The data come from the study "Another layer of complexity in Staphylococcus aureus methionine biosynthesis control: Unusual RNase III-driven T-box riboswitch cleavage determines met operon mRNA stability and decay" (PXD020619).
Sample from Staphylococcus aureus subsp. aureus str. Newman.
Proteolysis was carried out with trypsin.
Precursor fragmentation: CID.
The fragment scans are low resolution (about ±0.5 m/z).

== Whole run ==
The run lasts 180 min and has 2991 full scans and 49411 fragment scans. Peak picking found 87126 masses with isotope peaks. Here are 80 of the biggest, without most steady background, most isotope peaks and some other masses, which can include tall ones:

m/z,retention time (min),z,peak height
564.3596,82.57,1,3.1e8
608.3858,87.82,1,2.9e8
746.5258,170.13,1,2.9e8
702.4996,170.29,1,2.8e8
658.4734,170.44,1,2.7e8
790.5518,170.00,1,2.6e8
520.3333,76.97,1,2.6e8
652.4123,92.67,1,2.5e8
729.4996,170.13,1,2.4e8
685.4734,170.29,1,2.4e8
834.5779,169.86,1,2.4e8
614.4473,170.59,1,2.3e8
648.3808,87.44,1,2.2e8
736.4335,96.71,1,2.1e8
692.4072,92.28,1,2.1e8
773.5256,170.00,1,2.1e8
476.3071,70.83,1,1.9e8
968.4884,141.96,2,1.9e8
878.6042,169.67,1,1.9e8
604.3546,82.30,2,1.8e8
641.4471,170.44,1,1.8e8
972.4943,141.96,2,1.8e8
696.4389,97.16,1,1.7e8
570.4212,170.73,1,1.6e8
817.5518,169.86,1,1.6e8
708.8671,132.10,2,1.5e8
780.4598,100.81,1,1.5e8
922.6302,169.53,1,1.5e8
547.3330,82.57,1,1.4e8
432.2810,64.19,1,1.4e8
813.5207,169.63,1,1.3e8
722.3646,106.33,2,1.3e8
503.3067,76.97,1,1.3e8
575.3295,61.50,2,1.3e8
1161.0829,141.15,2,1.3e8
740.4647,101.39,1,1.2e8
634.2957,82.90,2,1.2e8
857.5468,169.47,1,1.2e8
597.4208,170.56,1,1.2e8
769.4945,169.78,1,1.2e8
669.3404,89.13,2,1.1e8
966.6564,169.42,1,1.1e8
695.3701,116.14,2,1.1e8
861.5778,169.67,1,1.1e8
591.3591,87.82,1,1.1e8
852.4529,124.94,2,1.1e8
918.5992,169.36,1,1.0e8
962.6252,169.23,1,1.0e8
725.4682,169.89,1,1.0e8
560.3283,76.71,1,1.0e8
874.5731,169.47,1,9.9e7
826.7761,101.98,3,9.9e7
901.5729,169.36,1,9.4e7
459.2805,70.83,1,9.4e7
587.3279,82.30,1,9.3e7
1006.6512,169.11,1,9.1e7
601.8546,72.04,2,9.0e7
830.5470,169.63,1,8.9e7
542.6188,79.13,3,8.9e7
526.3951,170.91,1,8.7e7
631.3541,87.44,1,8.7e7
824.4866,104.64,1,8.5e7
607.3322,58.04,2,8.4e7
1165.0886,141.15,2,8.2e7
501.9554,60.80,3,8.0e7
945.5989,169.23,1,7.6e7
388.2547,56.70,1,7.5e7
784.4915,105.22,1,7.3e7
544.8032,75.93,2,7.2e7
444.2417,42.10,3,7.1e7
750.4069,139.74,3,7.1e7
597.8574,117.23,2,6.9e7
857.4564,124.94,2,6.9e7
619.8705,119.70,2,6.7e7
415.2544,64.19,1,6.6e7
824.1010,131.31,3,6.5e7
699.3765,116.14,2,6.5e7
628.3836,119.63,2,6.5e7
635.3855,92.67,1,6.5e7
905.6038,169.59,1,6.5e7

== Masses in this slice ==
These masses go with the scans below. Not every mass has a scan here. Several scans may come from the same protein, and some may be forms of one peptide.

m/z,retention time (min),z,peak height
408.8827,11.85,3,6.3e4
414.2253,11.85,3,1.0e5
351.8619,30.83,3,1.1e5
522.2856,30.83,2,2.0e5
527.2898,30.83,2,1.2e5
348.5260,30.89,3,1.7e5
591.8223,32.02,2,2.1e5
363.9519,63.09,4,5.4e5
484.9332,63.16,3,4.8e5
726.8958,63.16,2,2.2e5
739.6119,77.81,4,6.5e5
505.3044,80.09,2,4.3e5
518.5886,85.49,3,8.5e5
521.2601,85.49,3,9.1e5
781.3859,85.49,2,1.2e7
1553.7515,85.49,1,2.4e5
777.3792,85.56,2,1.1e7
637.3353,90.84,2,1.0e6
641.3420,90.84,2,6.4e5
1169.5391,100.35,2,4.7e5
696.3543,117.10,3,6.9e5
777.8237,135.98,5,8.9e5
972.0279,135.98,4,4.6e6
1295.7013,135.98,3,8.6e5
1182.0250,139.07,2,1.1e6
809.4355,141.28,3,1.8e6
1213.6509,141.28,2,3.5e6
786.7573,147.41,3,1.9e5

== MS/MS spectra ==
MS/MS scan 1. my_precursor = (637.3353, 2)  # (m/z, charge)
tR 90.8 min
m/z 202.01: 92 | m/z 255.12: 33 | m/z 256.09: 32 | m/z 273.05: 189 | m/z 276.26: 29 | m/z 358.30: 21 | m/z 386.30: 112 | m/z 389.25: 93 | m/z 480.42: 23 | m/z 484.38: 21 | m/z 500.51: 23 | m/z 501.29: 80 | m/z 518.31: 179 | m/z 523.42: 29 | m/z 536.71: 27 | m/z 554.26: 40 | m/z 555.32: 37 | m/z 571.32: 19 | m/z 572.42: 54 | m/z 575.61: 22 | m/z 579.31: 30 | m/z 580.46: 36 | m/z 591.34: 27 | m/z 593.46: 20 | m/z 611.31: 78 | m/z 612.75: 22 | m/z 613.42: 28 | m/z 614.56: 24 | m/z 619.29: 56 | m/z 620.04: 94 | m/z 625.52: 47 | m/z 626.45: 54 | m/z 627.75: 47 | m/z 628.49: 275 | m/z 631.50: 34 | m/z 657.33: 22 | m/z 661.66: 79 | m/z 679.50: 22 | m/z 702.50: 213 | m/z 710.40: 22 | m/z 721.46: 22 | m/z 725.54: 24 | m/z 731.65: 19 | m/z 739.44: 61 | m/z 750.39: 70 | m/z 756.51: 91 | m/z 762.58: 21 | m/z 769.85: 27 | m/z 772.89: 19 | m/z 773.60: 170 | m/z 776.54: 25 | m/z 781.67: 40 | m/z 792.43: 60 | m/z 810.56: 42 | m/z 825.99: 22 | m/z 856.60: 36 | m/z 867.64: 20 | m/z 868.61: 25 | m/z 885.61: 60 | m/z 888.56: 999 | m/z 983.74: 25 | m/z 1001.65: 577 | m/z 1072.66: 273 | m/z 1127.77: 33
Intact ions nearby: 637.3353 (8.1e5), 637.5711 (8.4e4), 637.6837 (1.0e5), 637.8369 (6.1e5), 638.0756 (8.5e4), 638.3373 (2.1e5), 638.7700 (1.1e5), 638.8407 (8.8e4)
Identified fragments:
888.56,y_8
1001.65,y_9
628.49,precursor-H2O^2
1072.66,y_10
702.50,y_6
273.05,b_3
518.31,y_4
773.60,y_7
386.30,b_4
389.25,y_3
202.01,b_2
756.51,b_8
739.44,b_8-NH3
885.61,b_9
626.45,b_7-NH3
572.42,b_6
554.26,b_6-H2O
580.46,y_11^2
631.50,y_5
255.12,b_3-H2O
1127.77,b_11
276.26,y_2
613.42,y_5-H2O
358.30,a_4
484.38,b_5-NH3
Hits:
  NSAIDAALELEK (0.99)
From: Pyridine nucleotide-disulphide oxidoreductase (NWMN_1388, A0A0H3K8L5)

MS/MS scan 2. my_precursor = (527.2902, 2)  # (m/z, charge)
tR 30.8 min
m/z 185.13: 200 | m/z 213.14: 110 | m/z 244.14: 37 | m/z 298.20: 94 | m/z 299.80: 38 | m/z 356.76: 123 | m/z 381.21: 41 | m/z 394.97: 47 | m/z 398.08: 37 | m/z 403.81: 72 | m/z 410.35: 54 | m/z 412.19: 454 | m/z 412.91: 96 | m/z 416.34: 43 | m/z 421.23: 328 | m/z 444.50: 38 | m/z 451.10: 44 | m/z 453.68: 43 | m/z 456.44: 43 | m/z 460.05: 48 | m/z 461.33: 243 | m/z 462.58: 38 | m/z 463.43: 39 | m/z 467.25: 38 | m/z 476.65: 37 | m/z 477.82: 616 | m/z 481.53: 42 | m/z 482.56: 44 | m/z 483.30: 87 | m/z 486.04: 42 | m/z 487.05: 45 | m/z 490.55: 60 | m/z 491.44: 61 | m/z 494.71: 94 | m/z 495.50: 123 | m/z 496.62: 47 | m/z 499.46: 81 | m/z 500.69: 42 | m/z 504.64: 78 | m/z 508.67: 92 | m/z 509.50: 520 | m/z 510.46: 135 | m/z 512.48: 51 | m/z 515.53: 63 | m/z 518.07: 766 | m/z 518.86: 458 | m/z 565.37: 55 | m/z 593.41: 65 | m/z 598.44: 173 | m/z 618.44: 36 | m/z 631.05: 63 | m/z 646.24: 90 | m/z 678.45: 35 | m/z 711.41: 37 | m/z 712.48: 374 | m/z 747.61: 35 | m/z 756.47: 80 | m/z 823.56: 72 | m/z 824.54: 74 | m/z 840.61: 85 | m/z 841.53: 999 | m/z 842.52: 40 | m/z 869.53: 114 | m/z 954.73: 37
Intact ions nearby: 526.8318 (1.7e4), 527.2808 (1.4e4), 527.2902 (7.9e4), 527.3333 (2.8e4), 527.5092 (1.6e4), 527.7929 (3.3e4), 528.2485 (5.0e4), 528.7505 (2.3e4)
Identified fragments:
841.53,y_6
518.07,precursor-H2O^2
477.82,y_7^2
712.48,y_5
421.23,y_6^2
461.33,y_3
185.13,y_1
598.44,y_4
356.76,y_5^2
869.53,b_7
213.14,b_2
298.20,y_2
756.47,b_6
824.54,y_6-NH3
823.56,y_6-H2O
593.41,b_5
565.37,a_5
456.44,b_4
842.52,y_6 13C
299.80,y_4^2
Hits:
  VIENHYIR[Label:13C(6)15N(4)] (0.99)
From: NH(3)-dependent NAD(+) synthetase (nadE, A0A380EL27)

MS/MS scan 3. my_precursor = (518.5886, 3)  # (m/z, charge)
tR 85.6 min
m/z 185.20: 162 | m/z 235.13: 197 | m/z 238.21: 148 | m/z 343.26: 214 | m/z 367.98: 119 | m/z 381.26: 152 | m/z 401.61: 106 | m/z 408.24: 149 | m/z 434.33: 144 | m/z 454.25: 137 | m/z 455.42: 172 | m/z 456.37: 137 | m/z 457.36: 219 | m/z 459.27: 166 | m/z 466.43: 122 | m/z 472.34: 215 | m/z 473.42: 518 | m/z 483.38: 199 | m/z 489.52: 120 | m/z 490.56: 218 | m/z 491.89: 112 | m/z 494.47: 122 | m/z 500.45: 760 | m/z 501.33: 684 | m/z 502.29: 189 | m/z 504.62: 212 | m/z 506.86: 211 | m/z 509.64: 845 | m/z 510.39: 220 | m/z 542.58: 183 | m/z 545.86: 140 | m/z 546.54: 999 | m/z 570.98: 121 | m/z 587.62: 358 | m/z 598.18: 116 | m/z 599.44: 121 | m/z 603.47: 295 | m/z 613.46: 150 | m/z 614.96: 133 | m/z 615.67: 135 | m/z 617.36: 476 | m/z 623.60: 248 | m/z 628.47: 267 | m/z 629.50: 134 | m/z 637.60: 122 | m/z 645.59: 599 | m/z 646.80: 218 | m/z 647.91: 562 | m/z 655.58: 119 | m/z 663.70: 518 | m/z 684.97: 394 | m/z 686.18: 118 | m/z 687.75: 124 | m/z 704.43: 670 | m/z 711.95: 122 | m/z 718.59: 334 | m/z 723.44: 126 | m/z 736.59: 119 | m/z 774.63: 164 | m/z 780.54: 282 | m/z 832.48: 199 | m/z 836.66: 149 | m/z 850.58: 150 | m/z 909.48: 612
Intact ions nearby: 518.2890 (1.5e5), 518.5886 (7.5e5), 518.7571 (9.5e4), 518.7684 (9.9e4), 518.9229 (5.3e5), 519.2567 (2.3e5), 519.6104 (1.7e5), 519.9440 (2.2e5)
Identified fragments:
546.54,y_5
704.43,b_13^2
909.48,b_8
645.59,y_6
647.91,b_12^2
617.36,b_6
780.54,b_7
455.42,b_8^2
774.63,y_7
599.44,b_6-H2O
655.58,y_12^2
598.18,y_11^2
Hits:
  IMDAADYEVSQAIK (0.99)
From: 3-hexulose-6-phosphate synthase (SAV0570, Q99W39)

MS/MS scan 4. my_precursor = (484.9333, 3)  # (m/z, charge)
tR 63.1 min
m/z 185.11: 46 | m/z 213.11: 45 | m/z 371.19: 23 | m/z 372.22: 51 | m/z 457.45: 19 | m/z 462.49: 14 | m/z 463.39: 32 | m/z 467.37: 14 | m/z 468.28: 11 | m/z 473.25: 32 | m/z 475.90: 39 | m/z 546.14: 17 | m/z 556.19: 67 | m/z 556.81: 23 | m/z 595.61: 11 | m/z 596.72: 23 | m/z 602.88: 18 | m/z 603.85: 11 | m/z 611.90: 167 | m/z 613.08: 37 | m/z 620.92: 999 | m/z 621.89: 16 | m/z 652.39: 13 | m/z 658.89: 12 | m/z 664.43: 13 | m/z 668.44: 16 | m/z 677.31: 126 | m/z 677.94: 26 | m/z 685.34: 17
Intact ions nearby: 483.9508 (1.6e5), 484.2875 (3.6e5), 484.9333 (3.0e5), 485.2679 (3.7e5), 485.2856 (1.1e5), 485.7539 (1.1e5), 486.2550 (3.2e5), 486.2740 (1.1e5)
Identified fragments:
620.92,y_9^2
611.90,y_9-H2O^2
677.31,y_10^2
556.19,y_8^2
185.11,a_2
213.11,b_2
Hits:
  VLEFYHPEFK[Label:13C(6)15N(2)]K[Label:13C(6)15N(2)] (0.99)
From: UPF0473 protein NWMN_1516 (NWMN_1516, A6QHF6)

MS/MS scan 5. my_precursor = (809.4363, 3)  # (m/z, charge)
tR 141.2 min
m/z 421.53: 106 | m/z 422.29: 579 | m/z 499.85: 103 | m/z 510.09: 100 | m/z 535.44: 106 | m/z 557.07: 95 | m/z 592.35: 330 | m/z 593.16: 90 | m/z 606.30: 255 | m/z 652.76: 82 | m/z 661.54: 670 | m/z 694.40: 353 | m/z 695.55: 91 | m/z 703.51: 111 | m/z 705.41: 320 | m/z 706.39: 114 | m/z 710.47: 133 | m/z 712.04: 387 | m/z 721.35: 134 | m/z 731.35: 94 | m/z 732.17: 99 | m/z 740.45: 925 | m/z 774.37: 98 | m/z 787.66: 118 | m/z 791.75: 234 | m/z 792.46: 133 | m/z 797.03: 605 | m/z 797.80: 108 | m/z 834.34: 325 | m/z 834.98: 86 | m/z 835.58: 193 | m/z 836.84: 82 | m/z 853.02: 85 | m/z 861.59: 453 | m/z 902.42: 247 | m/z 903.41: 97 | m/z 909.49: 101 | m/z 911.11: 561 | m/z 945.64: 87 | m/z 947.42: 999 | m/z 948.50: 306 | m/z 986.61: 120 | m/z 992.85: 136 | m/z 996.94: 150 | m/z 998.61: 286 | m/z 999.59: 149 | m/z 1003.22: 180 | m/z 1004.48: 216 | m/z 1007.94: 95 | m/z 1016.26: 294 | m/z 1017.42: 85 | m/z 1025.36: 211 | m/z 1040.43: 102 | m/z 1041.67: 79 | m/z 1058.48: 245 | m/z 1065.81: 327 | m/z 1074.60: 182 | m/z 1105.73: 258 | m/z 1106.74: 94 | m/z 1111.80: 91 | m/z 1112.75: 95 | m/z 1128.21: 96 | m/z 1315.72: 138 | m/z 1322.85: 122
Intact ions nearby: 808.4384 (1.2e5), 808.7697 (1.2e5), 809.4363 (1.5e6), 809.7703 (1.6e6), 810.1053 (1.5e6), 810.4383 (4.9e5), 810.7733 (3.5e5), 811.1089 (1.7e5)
Identified fragments:
947.42,b_8
740.45,y_14^2
661.54,y_12^2
797.03,y_15^2
422.29,y_4
911.11,y_17^2
861.59,y_16^2
712.04,y_13^2
592.35,y_6
834.34,b_7
705.41,b_6
948.50,b_8 13C
998.61,y_9
1105.73,b_10
606.30,b_5
1004.48,b_9
1025.36,y_19^2
1074.60,y_20^2
1003.22,b_18^2
999.59,y_9 13C
1315.72,b_12
721.35,y_7
706.39,b_6 13C
535.44,y_5
499.85,y_9^2
1106.74,b_10 13C
1111.80,y_10
593.16,y_6 13C
Hits:
  DYVDIVEIGTPIIYNEGLPAVK[Label:13C(6)15N(2)] (0.99)
From: 3-hexulose-6-phosphate synthase (SAV0570, Q99W39)

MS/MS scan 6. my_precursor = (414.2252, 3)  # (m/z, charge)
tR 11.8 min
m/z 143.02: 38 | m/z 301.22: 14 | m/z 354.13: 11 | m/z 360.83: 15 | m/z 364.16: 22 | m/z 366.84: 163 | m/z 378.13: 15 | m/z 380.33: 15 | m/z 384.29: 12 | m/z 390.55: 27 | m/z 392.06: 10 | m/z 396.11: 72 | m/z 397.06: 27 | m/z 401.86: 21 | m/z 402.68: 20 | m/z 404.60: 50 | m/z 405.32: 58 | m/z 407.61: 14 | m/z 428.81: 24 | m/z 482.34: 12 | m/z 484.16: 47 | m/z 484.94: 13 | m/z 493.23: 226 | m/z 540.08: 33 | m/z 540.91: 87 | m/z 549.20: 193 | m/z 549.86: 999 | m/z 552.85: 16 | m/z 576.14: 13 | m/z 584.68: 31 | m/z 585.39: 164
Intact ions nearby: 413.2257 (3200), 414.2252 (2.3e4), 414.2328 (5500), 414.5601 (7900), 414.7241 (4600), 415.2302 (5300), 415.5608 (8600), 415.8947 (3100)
Identified fragments:
549.86,y_9^2
493.23,y_8^2
585.39,b_6 or y_10^2
366.84,y_9^3
540.91,y_9-H2O^2
143.02,b_2
428.81,y_7^2
364.16,y_6^2
Hits:
  AAIEEAHK[Label:13C(6)15N(2)]NNK[Label:13C(6)15N(2)] (0.99)
From: 3-hexulose-6-phosphate synthase (SAV0570, Q99W39)

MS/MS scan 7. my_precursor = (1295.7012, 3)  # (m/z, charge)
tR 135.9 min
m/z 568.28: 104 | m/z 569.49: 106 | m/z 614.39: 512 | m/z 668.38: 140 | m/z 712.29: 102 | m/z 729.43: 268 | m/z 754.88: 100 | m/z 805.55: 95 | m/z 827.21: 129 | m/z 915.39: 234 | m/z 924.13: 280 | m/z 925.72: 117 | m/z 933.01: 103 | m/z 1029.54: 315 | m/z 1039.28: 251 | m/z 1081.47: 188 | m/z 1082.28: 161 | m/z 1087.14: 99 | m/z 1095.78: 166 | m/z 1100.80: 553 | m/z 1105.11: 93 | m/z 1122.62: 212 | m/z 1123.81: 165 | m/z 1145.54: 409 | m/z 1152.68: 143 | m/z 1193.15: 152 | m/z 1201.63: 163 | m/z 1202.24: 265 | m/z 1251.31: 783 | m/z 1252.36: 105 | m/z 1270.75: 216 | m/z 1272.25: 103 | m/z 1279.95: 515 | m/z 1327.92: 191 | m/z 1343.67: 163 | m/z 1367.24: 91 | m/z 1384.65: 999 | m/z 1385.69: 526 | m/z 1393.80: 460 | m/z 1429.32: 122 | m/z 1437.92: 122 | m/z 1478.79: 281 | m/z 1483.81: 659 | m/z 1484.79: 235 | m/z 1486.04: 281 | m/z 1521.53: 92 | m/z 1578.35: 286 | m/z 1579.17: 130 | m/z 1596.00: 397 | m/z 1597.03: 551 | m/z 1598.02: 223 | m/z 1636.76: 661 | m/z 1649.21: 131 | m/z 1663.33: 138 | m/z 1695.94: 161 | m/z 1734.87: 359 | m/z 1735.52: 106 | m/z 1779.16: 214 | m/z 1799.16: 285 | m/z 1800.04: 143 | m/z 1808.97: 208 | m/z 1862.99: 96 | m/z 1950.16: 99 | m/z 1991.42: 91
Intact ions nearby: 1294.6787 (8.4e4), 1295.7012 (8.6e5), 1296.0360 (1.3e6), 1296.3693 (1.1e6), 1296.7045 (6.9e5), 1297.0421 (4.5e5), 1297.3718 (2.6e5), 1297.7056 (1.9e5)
Identified fragments:
1384.65,y_15
1251.31,b_25^2
1636.76,b_34^2
1483.81,y_16
1100.80,y_11
1597.03,y_17
1385.69,y_15 13C
1279.95,b_26^2
614.39,y_6
1145.54,b_23^2
1734.87,b_36^2
1029.54,y_10
1799.16,b_37^2
1478.79,b_15
1486.04,b_31^2
729.43,y_7
1039.28,b_21^2
1484.79,y_16 13C
915.39,y_9
1598.02,y_17 13C
1270.75,y_13
1122.62,b_12
1808.97,y_19
1327.92,b_28-H2O^2 or y_14
1095.78,b_22^2
1123.81,b_12 13C
1201.63,b_24^2
1695.94,y_18
1649.21,b_17
1735.52,y_35-H2O^2
568.28,b_7
933.01,b_19^2
1521.53,b_32^2
Hits:
  VAVAGGIKPDTIKDIVAESPDLVIVGGGIANADDPVEAAK (0.99)
From: 3-hexulose-6-phosphate synthase (SAV0570, Q99W39)

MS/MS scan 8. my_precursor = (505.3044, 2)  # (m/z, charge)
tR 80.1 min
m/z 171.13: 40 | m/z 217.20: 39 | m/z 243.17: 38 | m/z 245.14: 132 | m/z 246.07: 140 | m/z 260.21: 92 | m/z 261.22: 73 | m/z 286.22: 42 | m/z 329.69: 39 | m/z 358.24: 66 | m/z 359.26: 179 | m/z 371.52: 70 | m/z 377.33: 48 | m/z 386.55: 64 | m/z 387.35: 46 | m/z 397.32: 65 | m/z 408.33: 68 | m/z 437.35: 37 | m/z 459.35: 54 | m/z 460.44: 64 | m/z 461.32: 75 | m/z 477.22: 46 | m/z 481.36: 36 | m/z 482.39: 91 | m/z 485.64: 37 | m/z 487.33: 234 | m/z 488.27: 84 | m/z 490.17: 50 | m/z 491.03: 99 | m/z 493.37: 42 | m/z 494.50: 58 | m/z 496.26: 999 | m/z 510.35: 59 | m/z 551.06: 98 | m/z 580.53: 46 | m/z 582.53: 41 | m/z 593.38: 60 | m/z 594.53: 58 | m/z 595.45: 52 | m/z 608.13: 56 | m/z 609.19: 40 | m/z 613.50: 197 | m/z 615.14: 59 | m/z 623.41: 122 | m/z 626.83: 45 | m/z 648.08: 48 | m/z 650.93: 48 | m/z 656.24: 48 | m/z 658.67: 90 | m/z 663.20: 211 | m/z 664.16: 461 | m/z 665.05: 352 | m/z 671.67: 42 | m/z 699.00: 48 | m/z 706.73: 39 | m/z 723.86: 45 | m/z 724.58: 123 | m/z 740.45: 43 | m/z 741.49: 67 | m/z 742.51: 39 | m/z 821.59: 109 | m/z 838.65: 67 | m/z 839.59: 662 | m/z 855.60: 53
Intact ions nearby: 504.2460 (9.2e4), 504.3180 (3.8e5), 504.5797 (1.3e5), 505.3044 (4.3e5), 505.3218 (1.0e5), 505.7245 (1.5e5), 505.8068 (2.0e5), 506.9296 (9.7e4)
Identified fragments:
496.26,precursor-H2O^2
839.59,y_7
613.50,b_6
359.26,a_4
724.58,y_6
623.41,y_5
821.59,y_7-H2O
482.39,b_5-H2O
397.32,y_3
510.35,y_4
855.60,b_8
493.37,y_4-NH3
286.22,b_3
171.13,b_2
Hits:
  GIDTLIIEK[Label:13C(6)15N(2)] (0.99)
From: Pyridine nucleotide-disulphide oxidoreductase (NWMN_1388, A0A0H3K8L5)

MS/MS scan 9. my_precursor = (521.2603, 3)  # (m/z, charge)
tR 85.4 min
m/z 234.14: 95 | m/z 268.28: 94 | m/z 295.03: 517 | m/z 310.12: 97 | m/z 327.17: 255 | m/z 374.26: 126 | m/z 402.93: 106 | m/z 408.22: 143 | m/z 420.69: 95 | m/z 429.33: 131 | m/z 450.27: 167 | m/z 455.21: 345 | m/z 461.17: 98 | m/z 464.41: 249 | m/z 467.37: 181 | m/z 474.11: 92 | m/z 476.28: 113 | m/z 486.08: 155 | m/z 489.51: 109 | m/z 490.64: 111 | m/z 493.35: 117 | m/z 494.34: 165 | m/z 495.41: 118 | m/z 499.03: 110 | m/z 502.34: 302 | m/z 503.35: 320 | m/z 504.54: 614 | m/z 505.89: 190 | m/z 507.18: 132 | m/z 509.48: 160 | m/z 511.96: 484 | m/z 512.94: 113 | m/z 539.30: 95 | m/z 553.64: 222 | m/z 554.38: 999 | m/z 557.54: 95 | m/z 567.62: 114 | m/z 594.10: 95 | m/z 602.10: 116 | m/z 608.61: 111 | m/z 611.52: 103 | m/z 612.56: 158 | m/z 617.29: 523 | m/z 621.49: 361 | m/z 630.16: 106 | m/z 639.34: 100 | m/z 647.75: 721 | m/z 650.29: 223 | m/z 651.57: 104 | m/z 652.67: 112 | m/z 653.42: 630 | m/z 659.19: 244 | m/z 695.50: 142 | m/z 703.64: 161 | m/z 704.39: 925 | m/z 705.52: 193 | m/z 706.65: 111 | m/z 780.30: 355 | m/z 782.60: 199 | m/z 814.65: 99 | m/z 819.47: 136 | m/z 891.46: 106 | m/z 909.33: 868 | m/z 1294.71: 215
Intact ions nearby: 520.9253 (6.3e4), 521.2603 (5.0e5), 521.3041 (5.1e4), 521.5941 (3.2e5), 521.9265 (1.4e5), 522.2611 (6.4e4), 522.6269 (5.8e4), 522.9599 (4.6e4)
Relative to scan 3, this peptide measures about 8.02 Da heavier. Shared peaks include scan 3's b_6, b_7, b_8, b_8^2, b_12^2 and b_13^2. Moved by the same mass, divided by the ion's charge: scan 3's y_5 to 554.38, y_6 to 653.42, y_7 to 782.60, y_11^2 to 602.10.
Identified fragments:
554.38,y_5
704.39,b_13^2
909.33,b_8
647.75,b_12^2
653.42,y_6
504.54,b_9^2
617.29,b_6
780.30,b_7
455.21,b_8^2
502.34,b_5
1294.71,b_12
782.60,y_7
467.37,y_4
450.27,y_4-NH3
612.56,b_11^2
695.50,b_13-H2O^2
602.10,y_11^2
539.30,b_10-H2O^2
268.28,y_2
Hits:
  IMDAADYEVSQAIK[Label:13C(6)15N(2)] (0.99)
From: 3-hexulose-6-phosphate synthase (SAV0570, Q99W39)

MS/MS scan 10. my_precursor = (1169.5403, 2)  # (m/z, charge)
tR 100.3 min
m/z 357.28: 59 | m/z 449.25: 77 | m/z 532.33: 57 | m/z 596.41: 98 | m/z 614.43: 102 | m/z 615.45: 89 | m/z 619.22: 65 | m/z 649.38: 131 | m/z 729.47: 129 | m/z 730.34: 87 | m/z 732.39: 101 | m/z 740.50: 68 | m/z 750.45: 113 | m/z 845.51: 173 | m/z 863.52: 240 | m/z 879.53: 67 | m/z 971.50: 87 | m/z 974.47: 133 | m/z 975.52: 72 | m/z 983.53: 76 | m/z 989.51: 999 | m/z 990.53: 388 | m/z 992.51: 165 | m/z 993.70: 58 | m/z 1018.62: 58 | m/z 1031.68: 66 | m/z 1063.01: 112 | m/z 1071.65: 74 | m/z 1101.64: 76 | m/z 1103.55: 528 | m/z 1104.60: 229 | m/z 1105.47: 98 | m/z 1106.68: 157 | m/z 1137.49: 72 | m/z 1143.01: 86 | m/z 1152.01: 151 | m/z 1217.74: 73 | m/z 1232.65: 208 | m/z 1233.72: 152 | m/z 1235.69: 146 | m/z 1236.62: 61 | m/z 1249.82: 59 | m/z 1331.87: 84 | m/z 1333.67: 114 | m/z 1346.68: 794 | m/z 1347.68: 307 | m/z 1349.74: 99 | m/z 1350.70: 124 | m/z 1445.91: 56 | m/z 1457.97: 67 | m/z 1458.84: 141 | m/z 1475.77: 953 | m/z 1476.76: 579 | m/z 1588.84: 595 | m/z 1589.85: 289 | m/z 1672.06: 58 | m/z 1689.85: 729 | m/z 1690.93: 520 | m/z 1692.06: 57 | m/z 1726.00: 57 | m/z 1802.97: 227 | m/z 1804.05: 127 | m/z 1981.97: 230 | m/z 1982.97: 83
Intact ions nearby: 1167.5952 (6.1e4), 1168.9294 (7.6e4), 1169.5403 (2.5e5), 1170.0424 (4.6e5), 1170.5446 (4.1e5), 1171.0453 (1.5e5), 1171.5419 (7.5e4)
Identified fragments:
989.51,y_8
1475.77,y_12
1346.68,y_11
1689.85,y_14
1588.84,y_13
1476.76,y_12 13C
1103.55,y_9
1690.93,y_14 13C
990.53,y_8 13C
1347.68,y_11 13C
1589.85,y_13 13C
863.52,b_8
1981.97,b_17
1104.60,y_9 13C
1802.97,y_15
1232.65,y_10
845.51,b_8-H2O
992.51,b_9
1106.68,b_10
1233.72,y_10 13C
1235.69,b_11
974.47,b_9-H2O
649.38,b_6
729.47,y_6
1804.05,y_15 13C
750.45,b_7
614.43,y_5
732.39,b_7-H2O
1349.74,b_12
596.41,y_5-H2O
971.50,y_8-H2O
1982.97,b_17 13C
983.53,y_16^2
1217.74,b_11-H2O
1236.62,b_11 13C
357.28,y_3
993.70,b_9 13C
Hits:
  AEGDYITLENENPYDEQPLK (0.99)
From: NH(3)-dependent NAD(+) synthetase (nadE, A0A380EL27)

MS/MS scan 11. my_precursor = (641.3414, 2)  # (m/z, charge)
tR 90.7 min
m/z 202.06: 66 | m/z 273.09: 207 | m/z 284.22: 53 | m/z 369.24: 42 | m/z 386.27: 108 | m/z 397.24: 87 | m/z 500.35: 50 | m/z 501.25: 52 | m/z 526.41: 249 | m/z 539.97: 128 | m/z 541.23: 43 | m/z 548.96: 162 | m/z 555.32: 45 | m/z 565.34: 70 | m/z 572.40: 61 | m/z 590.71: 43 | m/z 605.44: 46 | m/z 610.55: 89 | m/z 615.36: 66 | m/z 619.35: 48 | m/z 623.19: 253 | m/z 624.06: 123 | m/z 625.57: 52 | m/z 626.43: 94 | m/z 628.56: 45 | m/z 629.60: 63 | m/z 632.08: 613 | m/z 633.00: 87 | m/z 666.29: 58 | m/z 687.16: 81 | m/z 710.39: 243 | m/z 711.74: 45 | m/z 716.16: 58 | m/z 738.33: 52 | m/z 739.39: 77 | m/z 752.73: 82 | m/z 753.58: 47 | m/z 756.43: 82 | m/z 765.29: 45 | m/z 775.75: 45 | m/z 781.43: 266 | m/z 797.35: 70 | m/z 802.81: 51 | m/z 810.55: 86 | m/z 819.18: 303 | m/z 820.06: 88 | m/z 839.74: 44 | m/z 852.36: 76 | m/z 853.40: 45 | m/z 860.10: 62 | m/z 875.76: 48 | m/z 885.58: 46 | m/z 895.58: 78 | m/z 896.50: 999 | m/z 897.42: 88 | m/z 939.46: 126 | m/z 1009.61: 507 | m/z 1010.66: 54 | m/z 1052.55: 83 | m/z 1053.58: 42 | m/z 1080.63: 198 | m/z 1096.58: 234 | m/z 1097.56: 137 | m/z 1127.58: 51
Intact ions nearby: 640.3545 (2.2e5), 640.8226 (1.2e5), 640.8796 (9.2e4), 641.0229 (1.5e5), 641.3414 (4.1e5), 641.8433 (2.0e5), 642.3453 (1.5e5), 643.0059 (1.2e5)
Relative to scan 1, this peptide measures about 8.01 Da heavier. Recurring here: scan 1's b_2, b_3, b_4, b_6, b_8, b_9 and b_11. Moved by the same mass: that scan's y_2 to 284.22, y_3 to 397.24, y_4 to 526.41, y_6 to 710.39, y_7 to 781.43.
Identified fragments:
896.50,y_8
632.08,precursor-H2O^2
1009.61,y_9
781.43,y_7
526.41,y_4
710.39,y_6
273.09,b_3
1080.63,y_10
386.27,b_4
897.42,y_8 13C
397.24,y_3
756.43,b_8
739.39,b_8-NH3
202.06,b_2
615.36,a_7
572.40,b_6
1010.66,y_9 13C
284.22,y_2
738.33,b_8-H2O
501.25,b_5
1127.58,b_11
885.58,b_9
555.32,b_6-NH3
369.24,b_4-NH3
Hits:
  NSAIDAALELEK[Label:13C(6)15N(2)] (0.99)
From: Pyridine nucleotide-disulphide oxidoreductase (NWMN_1388, A0A0H3K8L5)

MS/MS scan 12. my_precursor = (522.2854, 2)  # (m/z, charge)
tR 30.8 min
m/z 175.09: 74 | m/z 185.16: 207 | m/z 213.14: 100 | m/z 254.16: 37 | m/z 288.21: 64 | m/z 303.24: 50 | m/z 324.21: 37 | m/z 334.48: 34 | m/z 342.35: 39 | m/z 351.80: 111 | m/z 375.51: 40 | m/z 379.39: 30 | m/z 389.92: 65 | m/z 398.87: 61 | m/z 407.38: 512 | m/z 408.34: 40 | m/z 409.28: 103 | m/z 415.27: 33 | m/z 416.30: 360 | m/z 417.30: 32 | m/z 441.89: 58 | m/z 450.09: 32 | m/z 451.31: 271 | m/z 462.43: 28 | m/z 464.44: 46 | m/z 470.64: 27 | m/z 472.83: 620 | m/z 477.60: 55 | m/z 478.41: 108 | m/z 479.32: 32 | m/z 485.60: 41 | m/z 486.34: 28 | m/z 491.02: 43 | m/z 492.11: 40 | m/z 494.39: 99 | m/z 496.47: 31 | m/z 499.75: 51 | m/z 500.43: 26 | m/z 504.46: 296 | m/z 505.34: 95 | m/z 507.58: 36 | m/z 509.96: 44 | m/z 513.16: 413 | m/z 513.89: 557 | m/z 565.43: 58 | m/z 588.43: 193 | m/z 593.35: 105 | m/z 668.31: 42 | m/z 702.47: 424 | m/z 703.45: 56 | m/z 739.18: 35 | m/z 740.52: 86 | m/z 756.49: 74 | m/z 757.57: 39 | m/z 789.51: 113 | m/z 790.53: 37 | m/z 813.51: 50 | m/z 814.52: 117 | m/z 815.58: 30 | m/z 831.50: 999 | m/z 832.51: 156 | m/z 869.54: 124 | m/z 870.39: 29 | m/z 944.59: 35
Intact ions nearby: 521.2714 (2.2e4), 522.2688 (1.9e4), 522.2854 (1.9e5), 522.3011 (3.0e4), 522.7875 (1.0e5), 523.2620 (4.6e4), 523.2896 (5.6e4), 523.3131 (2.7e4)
Compared with scan 2, the neutral mass is about 10.01 Da lighter. The peaks in common include scan 2's b_2, b_5, b_6 and b_7. Shifted by that mass: that scan's y_1 to 175.09, y_2 to 288.21, y_3 to 451.31, y_4 to 588.43, y_5 to 702.47.
Identified fragments:
831.50,y_6
472.83,y_7^2
407.38,y_6-H2O^2
702.47,y_5
513.16,precursor-H2O^2
416.30,y_6^2
451.31,y_3
185.16,a_2
588.43,y_4
832.51,y_6 13C
869.54,b_7
814.52,y_6-NH3
351.80,y_5^2
593.35,b_5
213.14,b_2
756.49,b_6
175.09,y_1
288.21,y_2
565.43,a_5
703.45,y_5 13C
813.51,y_6-H2O
757.57,b_6 13C
342.35,b_3
324.21,b_3-H2O
944.59,y_7
815.58,y_6-NH3 13C
870.39,b_7 13C
Hits:
  VIENHYIR (0.99)
From: NH(3)-dependent NAD(+) synthetase (nadE, A0A380EL27)

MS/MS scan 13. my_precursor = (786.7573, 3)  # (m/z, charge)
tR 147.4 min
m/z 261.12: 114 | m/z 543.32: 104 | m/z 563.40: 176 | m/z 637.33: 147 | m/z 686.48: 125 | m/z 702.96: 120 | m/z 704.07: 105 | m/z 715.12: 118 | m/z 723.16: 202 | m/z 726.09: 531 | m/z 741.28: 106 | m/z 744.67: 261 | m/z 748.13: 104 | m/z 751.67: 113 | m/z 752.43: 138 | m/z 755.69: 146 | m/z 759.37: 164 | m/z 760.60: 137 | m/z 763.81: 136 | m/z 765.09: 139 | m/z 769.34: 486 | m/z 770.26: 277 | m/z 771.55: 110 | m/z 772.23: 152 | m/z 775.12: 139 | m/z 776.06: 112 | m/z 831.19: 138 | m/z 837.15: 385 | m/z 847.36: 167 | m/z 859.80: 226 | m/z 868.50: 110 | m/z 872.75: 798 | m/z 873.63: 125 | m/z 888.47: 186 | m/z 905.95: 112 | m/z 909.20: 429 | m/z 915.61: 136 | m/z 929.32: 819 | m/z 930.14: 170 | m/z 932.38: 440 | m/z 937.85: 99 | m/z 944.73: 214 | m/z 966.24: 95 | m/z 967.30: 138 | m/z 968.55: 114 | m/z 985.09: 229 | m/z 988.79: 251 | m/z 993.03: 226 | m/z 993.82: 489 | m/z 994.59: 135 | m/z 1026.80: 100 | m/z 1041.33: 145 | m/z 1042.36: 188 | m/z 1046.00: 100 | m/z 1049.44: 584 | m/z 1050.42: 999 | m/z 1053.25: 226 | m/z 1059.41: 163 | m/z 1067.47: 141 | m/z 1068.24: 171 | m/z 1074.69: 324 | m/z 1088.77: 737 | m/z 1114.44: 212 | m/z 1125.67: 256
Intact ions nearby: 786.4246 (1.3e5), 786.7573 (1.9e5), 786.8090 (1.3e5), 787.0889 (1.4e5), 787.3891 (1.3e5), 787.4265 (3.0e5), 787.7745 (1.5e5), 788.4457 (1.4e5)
Identified fragments:
929.32,y_17^2
872.75,y_16^2
1049.44,y_19^2
837.15,y_15^2
993.03,y_18^2
1114.44,y_20^2
723.16,y_13^2
686.48,b_6
261.12,b_2
968.55,y_9
Hits:
  MELQLAIDLLNK[Label:13C(6)15N(2)]EDAAELANK[Label:13C(6)15N(2)] (0.99)
From: 3-hexulose-6-phosphate synthase (SAV0570, Q99W39)

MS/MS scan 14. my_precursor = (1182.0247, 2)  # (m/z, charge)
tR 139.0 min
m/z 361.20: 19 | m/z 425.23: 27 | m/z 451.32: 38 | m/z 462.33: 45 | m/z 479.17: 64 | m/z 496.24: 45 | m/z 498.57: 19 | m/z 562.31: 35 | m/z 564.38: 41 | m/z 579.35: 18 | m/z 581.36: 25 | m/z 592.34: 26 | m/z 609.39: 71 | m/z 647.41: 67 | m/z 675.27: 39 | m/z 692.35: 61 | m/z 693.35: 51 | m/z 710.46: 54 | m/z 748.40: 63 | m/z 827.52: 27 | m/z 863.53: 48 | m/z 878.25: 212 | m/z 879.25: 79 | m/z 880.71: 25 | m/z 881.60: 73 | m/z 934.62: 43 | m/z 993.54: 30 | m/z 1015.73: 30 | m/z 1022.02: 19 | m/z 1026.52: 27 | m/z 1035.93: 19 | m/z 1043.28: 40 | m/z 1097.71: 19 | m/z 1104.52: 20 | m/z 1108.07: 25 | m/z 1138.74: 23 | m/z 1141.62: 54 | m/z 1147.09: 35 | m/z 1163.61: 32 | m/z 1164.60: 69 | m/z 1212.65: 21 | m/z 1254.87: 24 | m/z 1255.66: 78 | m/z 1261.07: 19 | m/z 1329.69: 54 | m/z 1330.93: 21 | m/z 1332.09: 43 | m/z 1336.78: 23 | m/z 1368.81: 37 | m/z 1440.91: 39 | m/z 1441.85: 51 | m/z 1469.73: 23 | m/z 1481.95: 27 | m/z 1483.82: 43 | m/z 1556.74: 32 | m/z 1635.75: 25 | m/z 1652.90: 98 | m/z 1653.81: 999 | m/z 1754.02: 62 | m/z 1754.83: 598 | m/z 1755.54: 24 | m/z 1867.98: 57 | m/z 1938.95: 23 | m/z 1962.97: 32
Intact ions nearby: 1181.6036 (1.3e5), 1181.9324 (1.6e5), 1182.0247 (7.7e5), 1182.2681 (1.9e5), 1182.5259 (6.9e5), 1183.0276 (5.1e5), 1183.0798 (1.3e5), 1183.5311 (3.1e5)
Identified fragments:
1653.81,y_13
1754.83,y_14
878.25,y_14^2
1255.66,y_10
609.39,b_5
647.41,y_5
479.17,b_4-NH3
748.40,y_6
692.35,b_6-H2O
1867.98,y_15
710.46,b_6
1141.62,y_9
1441.85,y_11
863.53,y_7
496.24,b_4
934.62,y_15^2
1483.82,b_12-NH3
1962.97,b_16
1556.74,y_12
1026.52,y_8
425.23,b_3
827.52,y_13^2
592.34,b_5-NH3
581.36,a_5
1635.75,y_13-H2O
1938.95,y_16
Hits:
  YNFAITPDWNDYDTFVDMK[Label:13C(6)15N(2)] (0.99)
From: Probable quinol oxidase subunit 1 (qoxB, Q99V37)

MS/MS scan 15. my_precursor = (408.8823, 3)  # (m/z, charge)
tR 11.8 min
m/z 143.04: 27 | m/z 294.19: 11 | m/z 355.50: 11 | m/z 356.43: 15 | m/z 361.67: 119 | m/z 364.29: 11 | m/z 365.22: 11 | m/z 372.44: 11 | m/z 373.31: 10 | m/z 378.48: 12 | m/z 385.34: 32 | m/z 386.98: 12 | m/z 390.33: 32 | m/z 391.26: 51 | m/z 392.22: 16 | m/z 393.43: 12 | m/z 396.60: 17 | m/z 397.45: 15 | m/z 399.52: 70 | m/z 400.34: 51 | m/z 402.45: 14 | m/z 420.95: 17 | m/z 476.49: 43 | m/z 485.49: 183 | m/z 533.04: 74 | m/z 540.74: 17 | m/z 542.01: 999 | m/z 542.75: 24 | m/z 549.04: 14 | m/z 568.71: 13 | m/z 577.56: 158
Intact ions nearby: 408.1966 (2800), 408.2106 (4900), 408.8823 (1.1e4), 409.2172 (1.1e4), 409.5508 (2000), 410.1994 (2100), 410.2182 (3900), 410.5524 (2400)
Relative to scan 6, this peptide measures about 16.03 Da lighter. The peaks in common include scan 6's b_2. Shifted by that mass, divided by the ion's charge: scan 6's y_8^2 to 485.49, y_9^2 to 542.01.
Identified fragments:
542.01,y_9^2
485.49,y_8^2
577.56,y_10^2
361.67,b_7^2 or y_9^3
143.04,b_2
Hits:
  AAIEEAHKNNK (0.99)
From: 3-hexulose-6-phosphate synthase (SAV0570, Q99W39)

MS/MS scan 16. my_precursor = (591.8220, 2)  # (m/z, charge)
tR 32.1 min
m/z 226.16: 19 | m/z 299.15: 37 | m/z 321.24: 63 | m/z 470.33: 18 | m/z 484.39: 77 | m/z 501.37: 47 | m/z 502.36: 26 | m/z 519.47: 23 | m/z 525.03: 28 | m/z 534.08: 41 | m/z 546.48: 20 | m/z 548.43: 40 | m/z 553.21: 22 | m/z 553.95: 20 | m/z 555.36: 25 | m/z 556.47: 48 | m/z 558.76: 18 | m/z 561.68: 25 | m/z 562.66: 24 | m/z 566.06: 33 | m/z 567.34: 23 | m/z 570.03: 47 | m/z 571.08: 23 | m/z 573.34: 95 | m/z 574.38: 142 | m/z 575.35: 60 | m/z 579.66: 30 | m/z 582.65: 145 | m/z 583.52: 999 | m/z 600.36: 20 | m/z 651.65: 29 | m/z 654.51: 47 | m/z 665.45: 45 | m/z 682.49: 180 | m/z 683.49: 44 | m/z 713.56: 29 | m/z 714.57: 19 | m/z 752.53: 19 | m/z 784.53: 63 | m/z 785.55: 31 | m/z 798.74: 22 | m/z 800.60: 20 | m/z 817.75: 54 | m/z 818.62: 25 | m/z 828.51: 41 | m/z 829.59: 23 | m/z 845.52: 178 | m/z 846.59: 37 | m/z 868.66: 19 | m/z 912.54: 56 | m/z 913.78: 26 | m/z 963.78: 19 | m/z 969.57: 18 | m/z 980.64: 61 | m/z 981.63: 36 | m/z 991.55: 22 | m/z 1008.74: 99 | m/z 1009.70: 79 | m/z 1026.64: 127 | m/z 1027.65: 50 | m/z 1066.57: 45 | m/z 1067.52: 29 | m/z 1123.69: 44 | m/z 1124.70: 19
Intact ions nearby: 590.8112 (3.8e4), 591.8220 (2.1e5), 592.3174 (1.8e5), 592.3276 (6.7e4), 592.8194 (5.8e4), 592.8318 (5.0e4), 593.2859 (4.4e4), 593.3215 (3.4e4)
Identified fragments:
682.49,b_6
845.52,b_7
582.65,precursor-H2O^2
1026.64,y_8
1008.74,b_8
484.39,y_3-NH3
321.24,y_2-NH3
784.53,y_6
980.64,a_8
912.54,y_7
1027.65,y_8 13C
654.51,a_6
501.37,y_3
665.45,b_6-NH3
683.49,b_6 13C
828.51,b_7-NH3
846.59,b_7 13C
785.55,y_6 13C
713.56,y_5
829.59,b_7-NH3 13C
991.55,b_8-NH3
600.36,y_4
470.33,b_4
Hits:
  RNQALVYYR (0.99)
From: Pyridine nucleotide-disulphide oxidoreductase (NWMN_1388, A0A0H3K8L5)

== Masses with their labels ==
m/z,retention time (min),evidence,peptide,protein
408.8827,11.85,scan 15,AAIEEAHKNNK,SAV0570
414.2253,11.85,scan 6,AAIEEAHK[Label:13C(6)15N(2)]NNK[Label:13C(6)15N(2)],SAV0570
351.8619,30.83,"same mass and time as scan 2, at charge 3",VIENHYIR[Label:13C(6)15N(4)],nadE
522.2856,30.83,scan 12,VIENHYIR,nadE
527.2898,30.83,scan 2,VIENHYIR[Label:13C(6)15N(4)],nadE
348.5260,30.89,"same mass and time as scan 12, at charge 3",VIENHYIR,nadE
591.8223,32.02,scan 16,RNQALVYYR,Pyridine nucleotide-disulphide oxidoreductase (A0A0H3K8L5)
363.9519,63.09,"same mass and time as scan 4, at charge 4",VLEFYHPEFK[Label:13C(6)15N(2)]K[Label:13C(6)15N(2)],NWMN_1516
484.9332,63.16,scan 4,VLEFYHPEFK[Label:13C(6)15N(2)]K[Label:13C(6)15N(2)],NWMN_1516
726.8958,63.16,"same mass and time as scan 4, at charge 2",VLEFYHPEFK[Label:13C(6)15N(2)]K[Label:13C(6)15N(2)],NWMN_1516
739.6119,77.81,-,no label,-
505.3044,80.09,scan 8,GIDTLIIEK[Label:13C(6)15N(2)],Pyridine nucleotide-disulphide oxidoreductase (A0A0H3K8L5)
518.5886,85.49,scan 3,IMDAADYEVSQAIK,SAV0570
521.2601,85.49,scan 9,IMDAADYEVSQAIK[Label:13C(6)15N(2)],SAV0570
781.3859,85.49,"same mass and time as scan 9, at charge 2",IMDAADYEVSQAIK[Label:13C(6)15N(2)],SAV0570
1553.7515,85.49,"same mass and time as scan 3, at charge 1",IMDAADYEVSQAIK,SAV0570
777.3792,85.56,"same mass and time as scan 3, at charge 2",IMDAADYEVSQAIK,SAV0570
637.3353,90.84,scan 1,NSAIDAALELEK,Pyridine nucleotide-disulphide oxidoreductase (A0A0H3K8L5)
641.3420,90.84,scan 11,NSAIDAALELEK[Label:13C(6)15N(2)],Pyridine nucleotide-disulphide oxidoreductase (A0A0H3K8L5)
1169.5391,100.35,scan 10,AEGDYITLENENPYDEQPLK,nadE
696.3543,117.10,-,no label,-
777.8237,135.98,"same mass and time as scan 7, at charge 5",VAVAGGIKPDTIKDIVAESPDLVIVGGGIANADDPVEAAK,SAV0570
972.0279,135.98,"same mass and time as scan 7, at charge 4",VAVAGGIKPDTIKDIVAESPDLVIVGGGIANADDPVEAAK,SAV0570
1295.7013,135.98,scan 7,VAVAGGIKPDTIKDIVAESPDLVIVGGGIANADDPVEAAK,SAV0570
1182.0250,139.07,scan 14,YNFAITPDWNDYDTFVDMK[Label:13C(6)15N(2)],qoxB
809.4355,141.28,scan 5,DYVDIVEIGTPIIYNEGLPAVK[Label:13C(6)15N(2)],SAV0570
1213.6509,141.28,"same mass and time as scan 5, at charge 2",DYVDIVEIGTPIIYNEGLPAVK[Label:13C(6)15N(2)],SAV0570
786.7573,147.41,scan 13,MELQLAIDLLNK[Label:13C(6)15N(2)]EDAAELANK[Label:13C(6)15N(2)],SAV0570

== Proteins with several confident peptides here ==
- Scans 1, 8, 11 and 16: 3 peptides of Pyridine nucleotide-disulphide oxidoreductase (NWMN_1388, A0A0H3K8L5). These scans cover residues 26-34, 73-81 and 166-177 of its 328 residues.
- Scans 2, 10 and 12: 2 peptides of NH(3)-dependent NAD(+) synthetase (nadE, A0A380EL27). These scans cover residues 275-294 and 637-644 of its 661 residues.
- Scans 3, 5, 6, 7, 9, 13 and 15: 5 peptides of 3-hexulose-6-phosphate synthase (SAV0570, Q99W39). These scans cover residues 1-21, 24-45, 62-75, 94-104 and 162-201 of its 210 residues.